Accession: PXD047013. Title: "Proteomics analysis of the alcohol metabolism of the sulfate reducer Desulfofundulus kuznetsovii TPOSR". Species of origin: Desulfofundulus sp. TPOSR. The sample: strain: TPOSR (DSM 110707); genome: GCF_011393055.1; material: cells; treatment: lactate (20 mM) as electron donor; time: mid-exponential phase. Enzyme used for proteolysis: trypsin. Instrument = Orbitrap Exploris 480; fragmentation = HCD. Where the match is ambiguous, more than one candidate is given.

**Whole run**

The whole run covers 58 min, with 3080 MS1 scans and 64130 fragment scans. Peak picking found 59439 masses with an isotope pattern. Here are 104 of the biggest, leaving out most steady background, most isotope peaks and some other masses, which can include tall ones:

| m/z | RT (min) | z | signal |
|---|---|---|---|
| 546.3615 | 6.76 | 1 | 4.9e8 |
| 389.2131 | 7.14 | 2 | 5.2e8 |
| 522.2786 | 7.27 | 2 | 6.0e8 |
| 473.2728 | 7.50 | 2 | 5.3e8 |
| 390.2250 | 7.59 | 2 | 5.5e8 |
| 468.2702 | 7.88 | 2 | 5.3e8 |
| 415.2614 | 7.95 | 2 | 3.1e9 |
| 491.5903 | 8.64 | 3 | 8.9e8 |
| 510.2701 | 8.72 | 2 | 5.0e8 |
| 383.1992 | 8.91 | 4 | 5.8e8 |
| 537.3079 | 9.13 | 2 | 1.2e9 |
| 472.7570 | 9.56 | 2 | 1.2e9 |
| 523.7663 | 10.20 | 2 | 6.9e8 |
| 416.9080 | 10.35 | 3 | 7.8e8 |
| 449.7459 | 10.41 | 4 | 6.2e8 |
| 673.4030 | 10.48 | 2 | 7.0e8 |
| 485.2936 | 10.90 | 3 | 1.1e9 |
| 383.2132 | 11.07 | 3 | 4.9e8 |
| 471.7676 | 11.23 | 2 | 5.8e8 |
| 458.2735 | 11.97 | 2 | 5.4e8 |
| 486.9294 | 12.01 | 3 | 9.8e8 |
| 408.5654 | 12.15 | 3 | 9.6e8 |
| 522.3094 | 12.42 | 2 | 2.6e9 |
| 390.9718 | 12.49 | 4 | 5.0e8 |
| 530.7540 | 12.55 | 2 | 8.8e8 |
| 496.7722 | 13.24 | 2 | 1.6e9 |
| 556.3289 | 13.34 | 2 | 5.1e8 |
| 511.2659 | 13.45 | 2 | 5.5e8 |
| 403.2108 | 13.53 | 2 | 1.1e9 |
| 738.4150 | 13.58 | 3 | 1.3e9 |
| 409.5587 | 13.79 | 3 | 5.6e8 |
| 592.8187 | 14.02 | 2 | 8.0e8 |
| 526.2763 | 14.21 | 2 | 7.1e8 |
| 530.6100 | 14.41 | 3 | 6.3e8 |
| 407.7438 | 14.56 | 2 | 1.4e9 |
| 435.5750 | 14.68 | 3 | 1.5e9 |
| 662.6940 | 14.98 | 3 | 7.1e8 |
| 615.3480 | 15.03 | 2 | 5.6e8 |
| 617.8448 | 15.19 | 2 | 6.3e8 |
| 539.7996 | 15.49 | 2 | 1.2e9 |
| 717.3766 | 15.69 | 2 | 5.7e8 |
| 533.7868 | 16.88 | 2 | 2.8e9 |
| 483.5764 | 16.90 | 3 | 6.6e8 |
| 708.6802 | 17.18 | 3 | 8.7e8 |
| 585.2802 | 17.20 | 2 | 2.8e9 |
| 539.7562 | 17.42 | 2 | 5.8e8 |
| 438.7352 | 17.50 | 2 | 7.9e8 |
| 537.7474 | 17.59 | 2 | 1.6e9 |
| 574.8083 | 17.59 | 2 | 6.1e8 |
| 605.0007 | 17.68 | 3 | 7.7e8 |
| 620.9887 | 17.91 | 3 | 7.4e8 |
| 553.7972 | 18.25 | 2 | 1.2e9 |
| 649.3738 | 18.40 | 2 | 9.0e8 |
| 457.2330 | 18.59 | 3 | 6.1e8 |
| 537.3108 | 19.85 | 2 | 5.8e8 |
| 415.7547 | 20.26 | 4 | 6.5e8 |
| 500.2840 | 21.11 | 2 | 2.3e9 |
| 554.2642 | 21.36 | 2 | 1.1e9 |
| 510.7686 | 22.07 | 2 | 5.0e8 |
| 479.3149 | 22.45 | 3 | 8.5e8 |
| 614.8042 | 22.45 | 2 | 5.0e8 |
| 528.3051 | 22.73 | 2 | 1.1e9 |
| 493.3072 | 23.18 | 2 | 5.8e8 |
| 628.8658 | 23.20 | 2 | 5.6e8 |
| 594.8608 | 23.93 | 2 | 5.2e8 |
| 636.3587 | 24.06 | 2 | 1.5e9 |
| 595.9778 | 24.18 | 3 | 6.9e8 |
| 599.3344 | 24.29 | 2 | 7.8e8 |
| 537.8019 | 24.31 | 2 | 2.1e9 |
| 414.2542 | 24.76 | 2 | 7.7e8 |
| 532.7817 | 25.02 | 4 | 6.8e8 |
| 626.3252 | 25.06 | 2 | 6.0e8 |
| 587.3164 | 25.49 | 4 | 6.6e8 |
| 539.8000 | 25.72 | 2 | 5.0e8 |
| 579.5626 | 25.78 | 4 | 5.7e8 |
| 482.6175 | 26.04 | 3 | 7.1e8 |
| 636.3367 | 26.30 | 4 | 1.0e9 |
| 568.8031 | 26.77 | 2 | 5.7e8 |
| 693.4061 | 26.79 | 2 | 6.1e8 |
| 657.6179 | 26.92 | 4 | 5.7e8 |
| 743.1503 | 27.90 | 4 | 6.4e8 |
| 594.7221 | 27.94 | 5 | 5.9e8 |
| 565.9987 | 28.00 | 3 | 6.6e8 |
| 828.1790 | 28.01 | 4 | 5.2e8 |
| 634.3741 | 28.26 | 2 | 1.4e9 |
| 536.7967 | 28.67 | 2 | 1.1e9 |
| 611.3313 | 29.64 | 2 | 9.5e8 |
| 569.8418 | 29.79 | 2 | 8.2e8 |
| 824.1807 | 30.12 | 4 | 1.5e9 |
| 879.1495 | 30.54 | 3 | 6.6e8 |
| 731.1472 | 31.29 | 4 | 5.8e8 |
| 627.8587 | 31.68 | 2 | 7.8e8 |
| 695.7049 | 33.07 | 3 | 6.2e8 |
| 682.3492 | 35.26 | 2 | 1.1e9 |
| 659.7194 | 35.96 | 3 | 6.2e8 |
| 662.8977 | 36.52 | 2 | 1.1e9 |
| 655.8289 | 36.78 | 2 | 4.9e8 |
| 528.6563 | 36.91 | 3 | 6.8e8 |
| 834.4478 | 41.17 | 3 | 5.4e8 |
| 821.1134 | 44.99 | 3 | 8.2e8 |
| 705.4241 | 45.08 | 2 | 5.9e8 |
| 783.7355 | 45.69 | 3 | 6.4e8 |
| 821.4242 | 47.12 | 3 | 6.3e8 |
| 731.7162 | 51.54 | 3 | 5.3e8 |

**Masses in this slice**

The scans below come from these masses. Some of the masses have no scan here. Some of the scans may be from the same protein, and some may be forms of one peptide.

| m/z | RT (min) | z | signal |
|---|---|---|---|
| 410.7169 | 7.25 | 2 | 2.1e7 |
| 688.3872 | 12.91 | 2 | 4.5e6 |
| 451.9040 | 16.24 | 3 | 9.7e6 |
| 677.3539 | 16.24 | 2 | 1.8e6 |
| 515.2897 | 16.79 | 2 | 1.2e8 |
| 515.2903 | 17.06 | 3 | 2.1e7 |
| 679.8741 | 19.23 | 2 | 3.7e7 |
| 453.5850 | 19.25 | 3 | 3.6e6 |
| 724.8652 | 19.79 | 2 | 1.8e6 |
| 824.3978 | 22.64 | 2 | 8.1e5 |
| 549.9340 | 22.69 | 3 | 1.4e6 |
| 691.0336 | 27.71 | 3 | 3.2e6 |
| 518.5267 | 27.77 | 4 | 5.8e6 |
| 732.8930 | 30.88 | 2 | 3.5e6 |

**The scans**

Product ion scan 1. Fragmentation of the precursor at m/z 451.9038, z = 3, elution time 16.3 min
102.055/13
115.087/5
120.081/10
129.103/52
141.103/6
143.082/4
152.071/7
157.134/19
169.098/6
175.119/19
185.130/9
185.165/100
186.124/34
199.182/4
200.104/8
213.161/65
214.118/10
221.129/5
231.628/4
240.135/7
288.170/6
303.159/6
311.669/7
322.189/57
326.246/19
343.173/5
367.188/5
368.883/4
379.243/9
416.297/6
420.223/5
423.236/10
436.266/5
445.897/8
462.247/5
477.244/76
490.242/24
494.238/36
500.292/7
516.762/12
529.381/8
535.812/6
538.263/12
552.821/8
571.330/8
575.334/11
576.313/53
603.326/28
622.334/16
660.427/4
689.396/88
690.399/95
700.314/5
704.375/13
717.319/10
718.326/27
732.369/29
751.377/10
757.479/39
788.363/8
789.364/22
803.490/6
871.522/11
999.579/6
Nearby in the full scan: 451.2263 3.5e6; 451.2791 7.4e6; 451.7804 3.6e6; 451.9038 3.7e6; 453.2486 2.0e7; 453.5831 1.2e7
Assignment: GREFLEKGDFR
Confidence in the match: 99%
Alternatives: n/a
What each peak is: y_1 +R 175.119 | y_2 +F 322.189 | y_4 +GD 494.238 | y_5 +K 622.334 | y_5^2 311.669 | y_6 +E 751.377 | b_3 +GRE 343.173 | b_4 +F 490.242 | b_5 +L 603.326 | b_6 +E 732.369 | b_9^2 +KGD 516.762 | y_5-17^2 303.159 | y_6-18^2 367.188 | a_4 462.247 | a_5 575.334 | a_6 704.375 | prec-18^3 445.897 | imm E 102.055 | imm F 120.081

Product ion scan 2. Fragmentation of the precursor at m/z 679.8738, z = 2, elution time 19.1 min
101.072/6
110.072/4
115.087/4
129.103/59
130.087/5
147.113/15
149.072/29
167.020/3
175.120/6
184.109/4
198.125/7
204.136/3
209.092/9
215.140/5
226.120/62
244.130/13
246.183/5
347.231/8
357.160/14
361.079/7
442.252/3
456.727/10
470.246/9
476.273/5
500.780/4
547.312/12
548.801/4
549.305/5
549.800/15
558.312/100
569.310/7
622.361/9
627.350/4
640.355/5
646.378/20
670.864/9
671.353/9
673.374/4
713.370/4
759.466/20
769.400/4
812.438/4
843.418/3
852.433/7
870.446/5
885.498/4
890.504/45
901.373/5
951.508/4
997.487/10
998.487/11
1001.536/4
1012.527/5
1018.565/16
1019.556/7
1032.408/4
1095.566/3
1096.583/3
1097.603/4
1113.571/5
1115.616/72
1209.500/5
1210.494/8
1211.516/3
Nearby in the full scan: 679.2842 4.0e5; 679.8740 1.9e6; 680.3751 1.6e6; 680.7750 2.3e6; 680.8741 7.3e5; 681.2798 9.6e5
Assignment: (+42.01)-GKPQM(+15.99)IVAETVK
Confidence in the match: 55%
Alternatives: GK(+42.01)P(+15.99)QMIVAETVK [40%]
Too few site-determining ions to place the modification firmly.
What each peak is under the best match: y_1 +K 147.113 | y_2 +V 246.183 | y_3 +T 347.231 | y_4 +E 476.273 | y_5 +A 547.312 | y_6 +V 646.378 | y_7 +I 759.466 | b_6 713.370 | b_7 +V 812.438 | b_9 +AE 1012.527 | b_10 +T 1113.571 | y_1-18 129.103 | y_1-17 130.087 | b_10-18 1095.566 | prec-18^2 670.864 | imm Q 101.072

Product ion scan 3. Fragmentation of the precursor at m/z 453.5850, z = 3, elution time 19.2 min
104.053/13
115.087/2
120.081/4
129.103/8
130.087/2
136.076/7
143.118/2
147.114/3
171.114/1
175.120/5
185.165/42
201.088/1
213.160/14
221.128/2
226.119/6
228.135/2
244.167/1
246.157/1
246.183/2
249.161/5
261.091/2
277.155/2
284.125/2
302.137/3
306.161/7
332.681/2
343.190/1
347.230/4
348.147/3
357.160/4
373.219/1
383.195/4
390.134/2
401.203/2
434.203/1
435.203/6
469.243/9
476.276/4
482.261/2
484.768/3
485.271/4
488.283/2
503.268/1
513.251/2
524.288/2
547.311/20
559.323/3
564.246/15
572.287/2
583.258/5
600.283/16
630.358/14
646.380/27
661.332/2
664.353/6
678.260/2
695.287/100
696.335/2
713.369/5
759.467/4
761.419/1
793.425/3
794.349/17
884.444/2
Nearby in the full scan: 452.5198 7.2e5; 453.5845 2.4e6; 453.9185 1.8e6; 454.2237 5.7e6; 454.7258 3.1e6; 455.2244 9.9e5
Assignment: GK(+42.01)PQM(+15.99)IVAETVK
Confidence in the match: 80%
Alternatives: (+42.01)-GKPQM(+15.99)IVAETVK [15%]
Too few site-determining ions to place the modification firmly.
What each peak is under the best match: y_1 +K 147.114 | y_2 +V 246.183 | y_3 +T 347.230 | y_4 +E 476.276 | y_5 +A 547.311 | y_6 +V 646.380 | y_7 +I 759.467 | b_2 +GK(+42.01) 228.135 | b_5 +PQM(+15.99) 600.283 | b_6 +I 713.369 | y_1-18 129.103 | y_1-17 130.087 | b_5-17 583.258 | b_6-17 696.335 | a_5 572.287 | int(AET-18) 284.125 | int(AET) 302.137 | int(VAET) 401.203 | imm M 104.053 | imm K(ac) 143.118

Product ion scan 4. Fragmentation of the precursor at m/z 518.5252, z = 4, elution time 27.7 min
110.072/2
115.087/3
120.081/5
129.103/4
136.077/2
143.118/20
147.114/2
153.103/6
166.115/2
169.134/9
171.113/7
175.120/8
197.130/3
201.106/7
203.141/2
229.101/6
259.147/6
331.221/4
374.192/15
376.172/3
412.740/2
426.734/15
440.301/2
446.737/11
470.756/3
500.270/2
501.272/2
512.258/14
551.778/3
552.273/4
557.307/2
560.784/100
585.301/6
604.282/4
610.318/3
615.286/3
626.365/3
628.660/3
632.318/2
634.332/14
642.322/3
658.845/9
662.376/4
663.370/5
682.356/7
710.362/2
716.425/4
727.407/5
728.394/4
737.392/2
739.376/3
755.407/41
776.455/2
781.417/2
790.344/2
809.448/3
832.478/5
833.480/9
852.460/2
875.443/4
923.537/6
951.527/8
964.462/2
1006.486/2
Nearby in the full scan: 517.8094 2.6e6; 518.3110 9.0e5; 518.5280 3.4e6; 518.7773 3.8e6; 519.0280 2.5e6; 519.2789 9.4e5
Assignment: GILREGEPVPMFIDGERR
Confidence in the match: 99%
Alternatives: n/a
What each peak is: y_1 +R 175.120 | y_2 +R 331.221 | y_2^2 166.115 | y_4^2 +GE 259.147 | y_5 +D 632.318 | y_7^2 +FI 446.737 | y_8^2 +M 512.258 | y_9^2 +P 560.784 | y_9^3 374.192 | y_10^2 +V 610.318 | y_11^2 +P 658.845 | y_16^3 634.332 | b_2 +GI 171.113 | b_4 +LR 440.301 | b_6 +EG 626.365 | b_7 +E 755.407 | b_8 +P 852.460 | b_8^2 426.734 | b_9 +V 951.527 | y_5-17 615.286 | y_7-17 875.443 | y_8-17 1006.486 | y_9-18^2 551.778 | y_9-17^2 552.273 | b_2-18 153.103 | b_7-18 737.392 | a_2 143.118 | a_9 923.537 | int(PV-28) 169.134 | int(PV) 197.130 | int(PM-28) 201.106 | int(PM) 229.101 | int(PMF) 376.172 | int(PMFID) 604.282 | imm F 120.081

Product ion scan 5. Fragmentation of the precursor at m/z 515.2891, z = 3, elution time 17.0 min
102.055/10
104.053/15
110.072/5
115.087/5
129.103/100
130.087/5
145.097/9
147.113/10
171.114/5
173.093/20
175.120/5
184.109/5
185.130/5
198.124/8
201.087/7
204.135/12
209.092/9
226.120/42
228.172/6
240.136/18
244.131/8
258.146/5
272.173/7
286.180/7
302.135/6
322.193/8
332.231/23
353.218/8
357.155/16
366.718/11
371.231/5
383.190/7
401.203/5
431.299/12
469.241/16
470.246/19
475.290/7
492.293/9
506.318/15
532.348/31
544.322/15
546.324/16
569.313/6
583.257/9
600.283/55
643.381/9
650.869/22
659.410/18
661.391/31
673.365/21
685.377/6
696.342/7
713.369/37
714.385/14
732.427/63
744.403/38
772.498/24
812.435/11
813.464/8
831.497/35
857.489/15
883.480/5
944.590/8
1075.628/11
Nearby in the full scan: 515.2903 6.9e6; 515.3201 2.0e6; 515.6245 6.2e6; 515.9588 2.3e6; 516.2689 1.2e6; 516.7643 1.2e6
Assignment: (+42.01)-GKPQM(+15.99)IVAETVKGK
Confidence in the match: 90%
Alternatives: GK(+42.01)PQM(+15.99)IVAETVKGK [5%]
Too few site-determining ions to place the modification firmly.
What each peak is under the best match: y_1 +K 147.113 | y_2 +G 204.135 | y_3 +K 332.231 | y_4 +V 431.299 | y_5 +T 532.348 | y_6 +E 661.391 | y_7 +A 732.427 | y_7^2 366.718 | y_8 +V 831.497 | y_9 +I 944.590 | b_5 600.283 | b_6 +I 713.369 | b_7 +V 812.435 | b_8 +A 883.480 | y_1-18 129.103 | y_1-17 130.087 | y_6-18 643.381 | y_6-18^2 322.193 | b_5-17 583.257 | b_6-17 696.342 | a_6 685.377 | int(AET) 302.135 | int(VAET) 401.203 | imm E 102.055 | imm M 104.053

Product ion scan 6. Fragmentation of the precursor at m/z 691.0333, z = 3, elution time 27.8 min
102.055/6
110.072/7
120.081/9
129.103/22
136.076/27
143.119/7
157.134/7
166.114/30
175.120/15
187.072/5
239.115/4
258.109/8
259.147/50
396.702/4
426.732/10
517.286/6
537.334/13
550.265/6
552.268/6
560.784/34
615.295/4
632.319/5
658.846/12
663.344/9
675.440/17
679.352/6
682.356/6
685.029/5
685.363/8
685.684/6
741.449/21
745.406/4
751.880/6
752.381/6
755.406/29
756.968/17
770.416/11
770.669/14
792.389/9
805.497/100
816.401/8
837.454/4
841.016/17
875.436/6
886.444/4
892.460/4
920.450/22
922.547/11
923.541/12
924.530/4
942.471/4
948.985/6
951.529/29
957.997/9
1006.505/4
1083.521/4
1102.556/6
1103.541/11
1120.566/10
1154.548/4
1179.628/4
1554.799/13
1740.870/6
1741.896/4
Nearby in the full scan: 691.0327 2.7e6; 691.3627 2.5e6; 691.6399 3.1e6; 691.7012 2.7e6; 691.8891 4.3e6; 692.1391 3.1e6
Same neutral mass as scan 4, in a different charge state and at about the same time. Recurring here: that scan's b_8^2, b_9, y_1, y_2^2, y_4^2, y_5, y_9^2 and y_11^2.
Assignment: GILREGEPVPMFIDGERR
Confidence in the match: 99%
Alternatives: n/a
What each peak is: y_1 +R 175.120 | y_2^2 +R 166.114 | y_4 +GE 517.286 | y_4^2 259.147 | y_5 +D 632.319 | y_6 +I 745.406 | y_7 +F 892.460 | y_9 +PM 1120.566 | y_9^2 560.784 | y_11^2 +PV 658.846 | y_13^2 +GE 751.880 | y_14^2 +E 816.401 | b_7 755.406 | b_8^2 +P 426.732 | b_9 +V 951.529 | b_11 +PM 1179.628 | b_14 +FID 1554.799 | b_16 +GE 1740.870 | b_17^2 +R 948.985 | y_5-17 615.295 | y_7-17 875.436 | y_9-18 1102.556 | y_9-17 1103.541 | y_9-17^2 552.268 | y_16-17^2 942.471 | a_2 143.119 | a_9 923.541 | prec-18^3 685.029 | prec-17^3 685.363 | int(EG) 187.072 | imm E 102.055 | imm F 120.081 | y_13^2 isotope 752.381

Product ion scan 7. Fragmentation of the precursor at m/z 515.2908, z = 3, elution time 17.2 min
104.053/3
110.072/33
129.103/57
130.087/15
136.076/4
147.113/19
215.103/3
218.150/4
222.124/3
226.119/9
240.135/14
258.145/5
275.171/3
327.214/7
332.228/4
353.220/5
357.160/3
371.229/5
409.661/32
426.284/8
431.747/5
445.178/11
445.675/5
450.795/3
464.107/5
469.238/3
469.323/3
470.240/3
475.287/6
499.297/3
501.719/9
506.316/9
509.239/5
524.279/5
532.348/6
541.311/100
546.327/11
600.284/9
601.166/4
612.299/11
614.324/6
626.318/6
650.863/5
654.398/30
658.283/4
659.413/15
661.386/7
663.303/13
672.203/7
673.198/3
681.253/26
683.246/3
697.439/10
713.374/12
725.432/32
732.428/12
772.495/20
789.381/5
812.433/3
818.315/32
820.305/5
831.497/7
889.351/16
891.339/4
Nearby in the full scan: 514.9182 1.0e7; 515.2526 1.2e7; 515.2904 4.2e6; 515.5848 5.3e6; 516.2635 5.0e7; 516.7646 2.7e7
The same precursor as scan 5 and at about the same time. A modification may sit on another residue here, which would move the fragments between the two sites. Shared peaks include scan 5's b_6, b_7, y_1, y_3, y_5, y_6, y_7 and y_8.
Assignment: GK(+42.01)PQM(+15.99)IVAETVKGK
Confidence in the match: 50%
Alternatives: (+42.01)-GKPQM(+15.99)IVAETVKGK [40%]
Too few site-determining ions to place the modification firmly.
What each peak is under the best match: y_1 +K 147.113 | y_3 +KG 332.228 | y_5 +TV 532.348 | y_6 +E 661.386 | y_7 +A 732.428 | y_8 +V 831.497 | b_5 600.284 | b_6 +I 713.374 | b_7 +V 812.433 | y_1-18 129.103 | y_1-17 130.087 | imm M 104.053

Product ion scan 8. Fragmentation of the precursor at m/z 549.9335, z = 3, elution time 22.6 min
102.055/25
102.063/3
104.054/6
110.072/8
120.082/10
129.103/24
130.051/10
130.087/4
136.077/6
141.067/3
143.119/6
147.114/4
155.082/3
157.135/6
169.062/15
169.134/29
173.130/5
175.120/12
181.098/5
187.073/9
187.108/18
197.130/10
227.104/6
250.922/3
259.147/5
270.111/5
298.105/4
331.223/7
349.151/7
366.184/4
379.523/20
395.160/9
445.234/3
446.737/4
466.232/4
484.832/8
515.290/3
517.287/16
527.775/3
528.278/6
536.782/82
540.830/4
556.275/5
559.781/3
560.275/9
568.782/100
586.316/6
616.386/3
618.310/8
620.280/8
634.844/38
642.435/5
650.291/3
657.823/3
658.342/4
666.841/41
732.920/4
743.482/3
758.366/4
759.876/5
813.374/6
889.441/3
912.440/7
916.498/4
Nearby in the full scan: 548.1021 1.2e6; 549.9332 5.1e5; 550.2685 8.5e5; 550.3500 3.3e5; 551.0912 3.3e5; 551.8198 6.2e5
Against scan 4, the neutral mass is about 423.29 Da lighter. The peaks in common include that scan's y_1, y_2, y_4^2 and y_7^2.
Assignment: EGEPVPM(+15.99)FIDGERR
Confidence in the match: 99%
Alternatives: n/a
What each peak is: y_1 +R 175.120 | y_2 +R 331.223 | y_4 +GE 517.287 | y_4^2 259.147 | y_7^2 +FID 446.737 | y_9^2 +PM(+15.99) 568.782 | y_10^2 +V 618.310 | y_11^2 +P 666.841 | y_13^2 +GE 759.876 | b_2 +EG 187.073 | y_9-64^2 536.782 | y_9-18^2 559.781 | y_9-17^2 560.275 | y_10-64^2 586.316 | y_11-64^2 634.844 | b_2-18 169.062 | b_3-18 298.105 | b_4-18 395.160 | a_1 102.055 | int(PV-28) 169.134 | int(PV) 197.130 | int(EP) 227.104 | int(PM(+15.99)FID) 620.280 | imm M 104.054 | imm F 120.082

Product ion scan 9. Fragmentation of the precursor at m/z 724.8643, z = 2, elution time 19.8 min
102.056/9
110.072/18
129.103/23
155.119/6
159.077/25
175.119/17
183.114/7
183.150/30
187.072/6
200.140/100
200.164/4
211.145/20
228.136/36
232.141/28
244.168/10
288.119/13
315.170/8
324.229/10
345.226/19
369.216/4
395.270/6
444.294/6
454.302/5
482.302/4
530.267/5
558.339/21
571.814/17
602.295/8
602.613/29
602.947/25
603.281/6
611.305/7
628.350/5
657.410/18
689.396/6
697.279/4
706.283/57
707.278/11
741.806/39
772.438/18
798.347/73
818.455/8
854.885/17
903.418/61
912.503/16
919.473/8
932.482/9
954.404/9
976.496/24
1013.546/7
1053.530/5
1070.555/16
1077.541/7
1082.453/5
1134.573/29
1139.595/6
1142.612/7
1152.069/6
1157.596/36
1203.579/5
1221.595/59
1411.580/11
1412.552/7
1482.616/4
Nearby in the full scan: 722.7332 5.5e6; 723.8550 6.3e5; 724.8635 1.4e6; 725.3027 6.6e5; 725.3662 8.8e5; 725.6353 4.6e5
Assignment: not identified

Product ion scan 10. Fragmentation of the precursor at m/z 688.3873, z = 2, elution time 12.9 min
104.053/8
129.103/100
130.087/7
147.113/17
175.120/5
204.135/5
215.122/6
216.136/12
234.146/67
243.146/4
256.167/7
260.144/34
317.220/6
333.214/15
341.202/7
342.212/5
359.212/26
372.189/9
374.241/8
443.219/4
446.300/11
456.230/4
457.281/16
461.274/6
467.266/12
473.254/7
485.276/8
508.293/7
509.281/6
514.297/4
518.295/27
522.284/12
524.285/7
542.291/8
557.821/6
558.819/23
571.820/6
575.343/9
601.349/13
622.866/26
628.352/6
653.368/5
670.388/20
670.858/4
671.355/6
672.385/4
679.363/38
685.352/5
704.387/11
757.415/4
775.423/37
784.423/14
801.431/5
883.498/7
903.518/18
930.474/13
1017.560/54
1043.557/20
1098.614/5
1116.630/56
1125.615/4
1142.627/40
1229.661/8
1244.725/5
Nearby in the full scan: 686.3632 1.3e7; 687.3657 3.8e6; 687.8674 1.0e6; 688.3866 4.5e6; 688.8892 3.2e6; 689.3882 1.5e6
Assignment: MKVNKAEELVSK
Confidence in the match: 99%
Alternatives: n/a
What each peak is: y_1 +K 147.113 | y_2 +S 234.146 | y_3 +V 333.214 | y_4 +L 446.300 | y_5 +E 575.343 | y_6 +E 704.387 | y_7 +A 775.423 | y_8 +K 903.518 | y_9 +N 1017.560 | y_9^2 509.281 | y_10 +V 1116.630 | y_10^2 558.819 | y_11 +K 1244.725 | y_11^2 622.866 | b_2 +MK 260.144 | b_3 +V 359.212 | b_4 +N 473.254 | b_5 +K 601.349 | b_6 +A 672.385 | b_7 +E 801.431 | b_8 +E 930.474 | b_9 +L 1043.557 | b_9^2 522.284 | b_10 +V 1142.627 | b_10^2 571.820 | b_11 +S 1229.661 | y_1-18 129.103 | y_1-17 130.087 | y_2-18 216.136 | y_7-18 757.415 | y_10-18 1098.614 | b_3-18 341.202 | b_4-17 456.230 | int(NK) 243.146 | int(KVN) 342.212 | imm M 104.053

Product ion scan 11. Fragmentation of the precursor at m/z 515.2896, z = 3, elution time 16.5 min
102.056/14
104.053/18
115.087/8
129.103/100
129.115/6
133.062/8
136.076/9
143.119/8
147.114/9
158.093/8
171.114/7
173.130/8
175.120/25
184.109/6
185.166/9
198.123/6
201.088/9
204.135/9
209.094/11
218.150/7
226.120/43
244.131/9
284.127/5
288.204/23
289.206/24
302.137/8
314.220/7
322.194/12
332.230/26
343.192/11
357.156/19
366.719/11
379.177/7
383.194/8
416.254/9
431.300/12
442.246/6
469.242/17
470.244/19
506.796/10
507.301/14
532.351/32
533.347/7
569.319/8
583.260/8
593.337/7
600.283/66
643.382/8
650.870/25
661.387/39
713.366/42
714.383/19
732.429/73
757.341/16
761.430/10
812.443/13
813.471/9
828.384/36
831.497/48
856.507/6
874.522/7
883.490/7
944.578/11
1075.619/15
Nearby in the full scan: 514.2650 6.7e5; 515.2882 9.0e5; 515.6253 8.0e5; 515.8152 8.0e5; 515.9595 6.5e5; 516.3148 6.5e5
Same precursor as scan 5. The peaks in common include scan 5's y_3, y_4, y_5, y_6, y_7, y_7^2, y_8 and y_9.
Assignment: (+42.01)-GKPQM(+15.99)IVAETVKGK
Confidence in the match: 85%
Alternatives: GK(+42.01)PQM(+15.99)IVAETVKGK [10%]
Too few site-determining ions to place the modification firmly.
What each peak is under the best match: y_1 +K 147.114 | y_2 +G 204.135 | y_3 +K 332.230 | y_4 +V 431.300 | y_5 +T 532.351 | y_6 +E 661.387 | y_7 +A 732.429 | y_7^2 366.719 | y_8 +V 831.497 | y_8^2 416.254 | y_9 +I 944.578 | b_5 600.283 | b_6 +I 713.366 | b_7 +V 812.443 | b_8^2 +A 442.246 | y_1-18 129.103 | y_3-18 314.220 | y_6-18 643.382 | y_6-18^2 322.194 | b_5-17 583.260 | int(VA-28) 143.119 | int(VA) 171.114 | int(PQ-28) 198.123 | int(AE) 201.088 | int(PQ) 226.120 | int(AET-18) 284.127 | int(AET) 302.137 | imm E 102.056 | imm M 104.053

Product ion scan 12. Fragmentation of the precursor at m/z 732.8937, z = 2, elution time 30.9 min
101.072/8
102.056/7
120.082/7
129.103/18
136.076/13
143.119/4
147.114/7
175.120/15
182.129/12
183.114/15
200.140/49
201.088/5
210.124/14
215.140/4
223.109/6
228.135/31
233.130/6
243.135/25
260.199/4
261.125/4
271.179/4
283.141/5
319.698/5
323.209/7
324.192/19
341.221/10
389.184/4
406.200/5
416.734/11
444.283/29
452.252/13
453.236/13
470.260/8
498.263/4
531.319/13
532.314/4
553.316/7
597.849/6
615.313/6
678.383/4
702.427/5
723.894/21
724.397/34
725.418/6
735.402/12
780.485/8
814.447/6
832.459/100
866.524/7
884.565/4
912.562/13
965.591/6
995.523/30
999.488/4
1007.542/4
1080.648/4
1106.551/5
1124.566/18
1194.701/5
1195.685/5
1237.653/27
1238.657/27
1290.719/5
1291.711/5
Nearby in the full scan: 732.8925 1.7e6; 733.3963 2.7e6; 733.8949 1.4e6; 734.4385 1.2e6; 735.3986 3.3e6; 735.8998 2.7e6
Assignment: QVLEYPGFSPSLK
Confidence in the match: 99%
Alternatives: n/a
What each peak is: y_1 +K 147.114 | y_2 +L 260.199 | y_4 +PS 444.283 | y_5 +S 531.319 | y_6 +F 678.383 | y_7 +G 735.402 | y_8 +P 832.459 | y_8^2 416.734 | y_9 +Y 995.523 | y_9^2 498.263 | y_10 +E 1124.566 | y_11 +L 1237.653 | b_2 +QV 228.135 | b_3 +L 341.221 | b_4 +E 470.260 | y_1-18 129.103 | y_8-18 814.447 | y_10-18 1106.551 | b_2-18 210.124 | b_3-18 323.209 | b_3-17 324.192 | b_4-18 452.252 | b_4-17 453.236 | b_5-18 615.313 | a_1 101.072 | a_2 200.140 | prec-18^2 723.894 | int(LE-28) 215.140 | int(YP-28) 233.130 | int(LE) 243.135 | int(YP) 261.125 | int(PGFS) 389.184 | int(LEY) 406.200 | imm E 102.056 | imm F 120.082 | imm Y 136.076 | prec-18^2 isotope 724.397 | y_11 isotope 1238.657

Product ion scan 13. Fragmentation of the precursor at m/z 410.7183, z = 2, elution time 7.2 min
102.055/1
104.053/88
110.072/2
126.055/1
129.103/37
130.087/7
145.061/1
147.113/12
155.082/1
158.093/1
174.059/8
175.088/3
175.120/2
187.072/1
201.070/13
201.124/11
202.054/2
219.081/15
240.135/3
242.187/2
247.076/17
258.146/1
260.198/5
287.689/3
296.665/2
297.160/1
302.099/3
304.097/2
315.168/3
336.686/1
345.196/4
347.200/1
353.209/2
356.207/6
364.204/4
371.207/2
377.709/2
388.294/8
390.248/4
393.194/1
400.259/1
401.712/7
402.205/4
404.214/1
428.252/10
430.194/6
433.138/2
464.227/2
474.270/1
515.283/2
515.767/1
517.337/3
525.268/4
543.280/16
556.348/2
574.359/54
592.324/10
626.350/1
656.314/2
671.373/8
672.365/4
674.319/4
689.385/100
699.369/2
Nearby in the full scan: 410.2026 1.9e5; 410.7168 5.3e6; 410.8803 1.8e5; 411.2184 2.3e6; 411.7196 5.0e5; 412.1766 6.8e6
Assignment: MDGEKIK
Confidence in the match: 99%
Alternatives: n/a
What each peak is: y_1 +K 147.113 | y_2 +I 260.198 | y_3 +K 388.294 | y_4 +E 517.337 | y_5 +G 574.359 | y_6 +D 689.385 | y_6^2 345.196 | b_2 +MD 247.076 | b_3 +G 304.097 | b_4 +E 433.138 | b_6 +KI 674.319 | y_1-18 129.103 | y_1-17 130.087 | y_2-18 242.187 | y_5-18 556.348 | y_6-18 671.373 | y_6-17 672.365 | y_6-17^2 336.686 | b_6-18 656.314 | a_2 219.081 | prec-18^2 401.712 | prec-17^2 402.205 | int(GE) 187.072 | int(EK-18) 240.135 | int(EK) 258.146 | int(DGE) 302.099 | int(GEK) 315.168 | int(GEKI) 428.252 | int(DGEK) 430.194 | imm E 102.055 | imm M 104.053

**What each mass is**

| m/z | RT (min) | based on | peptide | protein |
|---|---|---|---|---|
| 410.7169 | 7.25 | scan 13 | MDGEKIK | Transketolase (A0A1M6C1U9) |
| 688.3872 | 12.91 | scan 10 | MKVNKAEELVSK | Tetratricopeptide repeat-containing protein (A0A1M6FQ53) |
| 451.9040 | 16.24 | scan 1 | GREFLEKGDFR | Tetratricopeptide repeat-containing protein (A0A1M6FQ53) |
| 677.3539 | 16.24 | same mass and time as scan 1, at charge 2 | GREFLEKGDFR | Tetratricopeptide repeat-containing protein (A0A1M6FQ53) |
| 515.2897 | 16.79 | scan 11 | (+42.01)-GKPQM(+15.99)IVAETVKGK (site uncertain) | a variant or close relative of Transketolase (A0A1M6C1U9) |
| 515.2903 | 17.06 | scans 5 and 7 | (+42.01)-GKPQM(+15.99)IVAETVKGK (site uncertain) | a variant or close relative of Transketolase (A0A1M6C1U9) |
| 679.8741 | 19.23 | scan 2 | (+42.01)-GKPQM(+15.99)IVAETVK (site uncertain) | a variant or close relative of Transketolase (A0A1M6C1U9) |
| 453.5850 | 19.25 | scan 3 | GK(+42.01)PQM(+15.99)IVAETVK (site uncertain) | a variant or close relative of Transketolase (A0A1M6C1U9) |
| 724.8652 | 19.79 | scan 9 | not assigned | - |
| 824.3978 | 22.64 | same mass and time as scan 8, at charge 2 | EGEPVPM(+15.99)FIDGERR | Tetratricopeptide repeat-containing protein (A0A1M6FQ53) |
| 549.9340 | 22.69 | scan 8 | EGEPVPM(+15.99)FIDGERR | Tetratricopeptide repeat-containing protein (A0A1M6FQ53) |
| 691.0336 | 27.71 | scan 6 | GILREGEPVPMFIDGERR | Tetratricopeptide repeat-containing protein (A0A1M6FQ53) |
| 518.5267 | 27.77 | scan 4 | GILREGEPVPMFIDGERR | Tetratricopeptide repeat-containing protein (A0A1M6FQ53) |
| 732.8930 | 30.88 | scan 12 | QVLEYPGFSPSLK | Tetratricopeptide repeat-containing protein (A0A1M6FQ53) |

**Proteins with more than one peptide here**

- Scans 1, 4, 6, 8, 10 and 12: 5 peptides of Tetratricopeptide repeat-containing protein (SAMN02745219_01512, A0A1M6FQ53, Desulfofundulus thermosubterraneus). These scans cover residues 1-23, 283-295 and 306-323 of its 627 residues.
- Scans 2, 3, 5, 7, 11 and 13: 3 peptides of Transketolase (SAMN02745219_00565, A0A1M6C1U9, Desulfofundulus thermosubterraneus) or of its close relatives.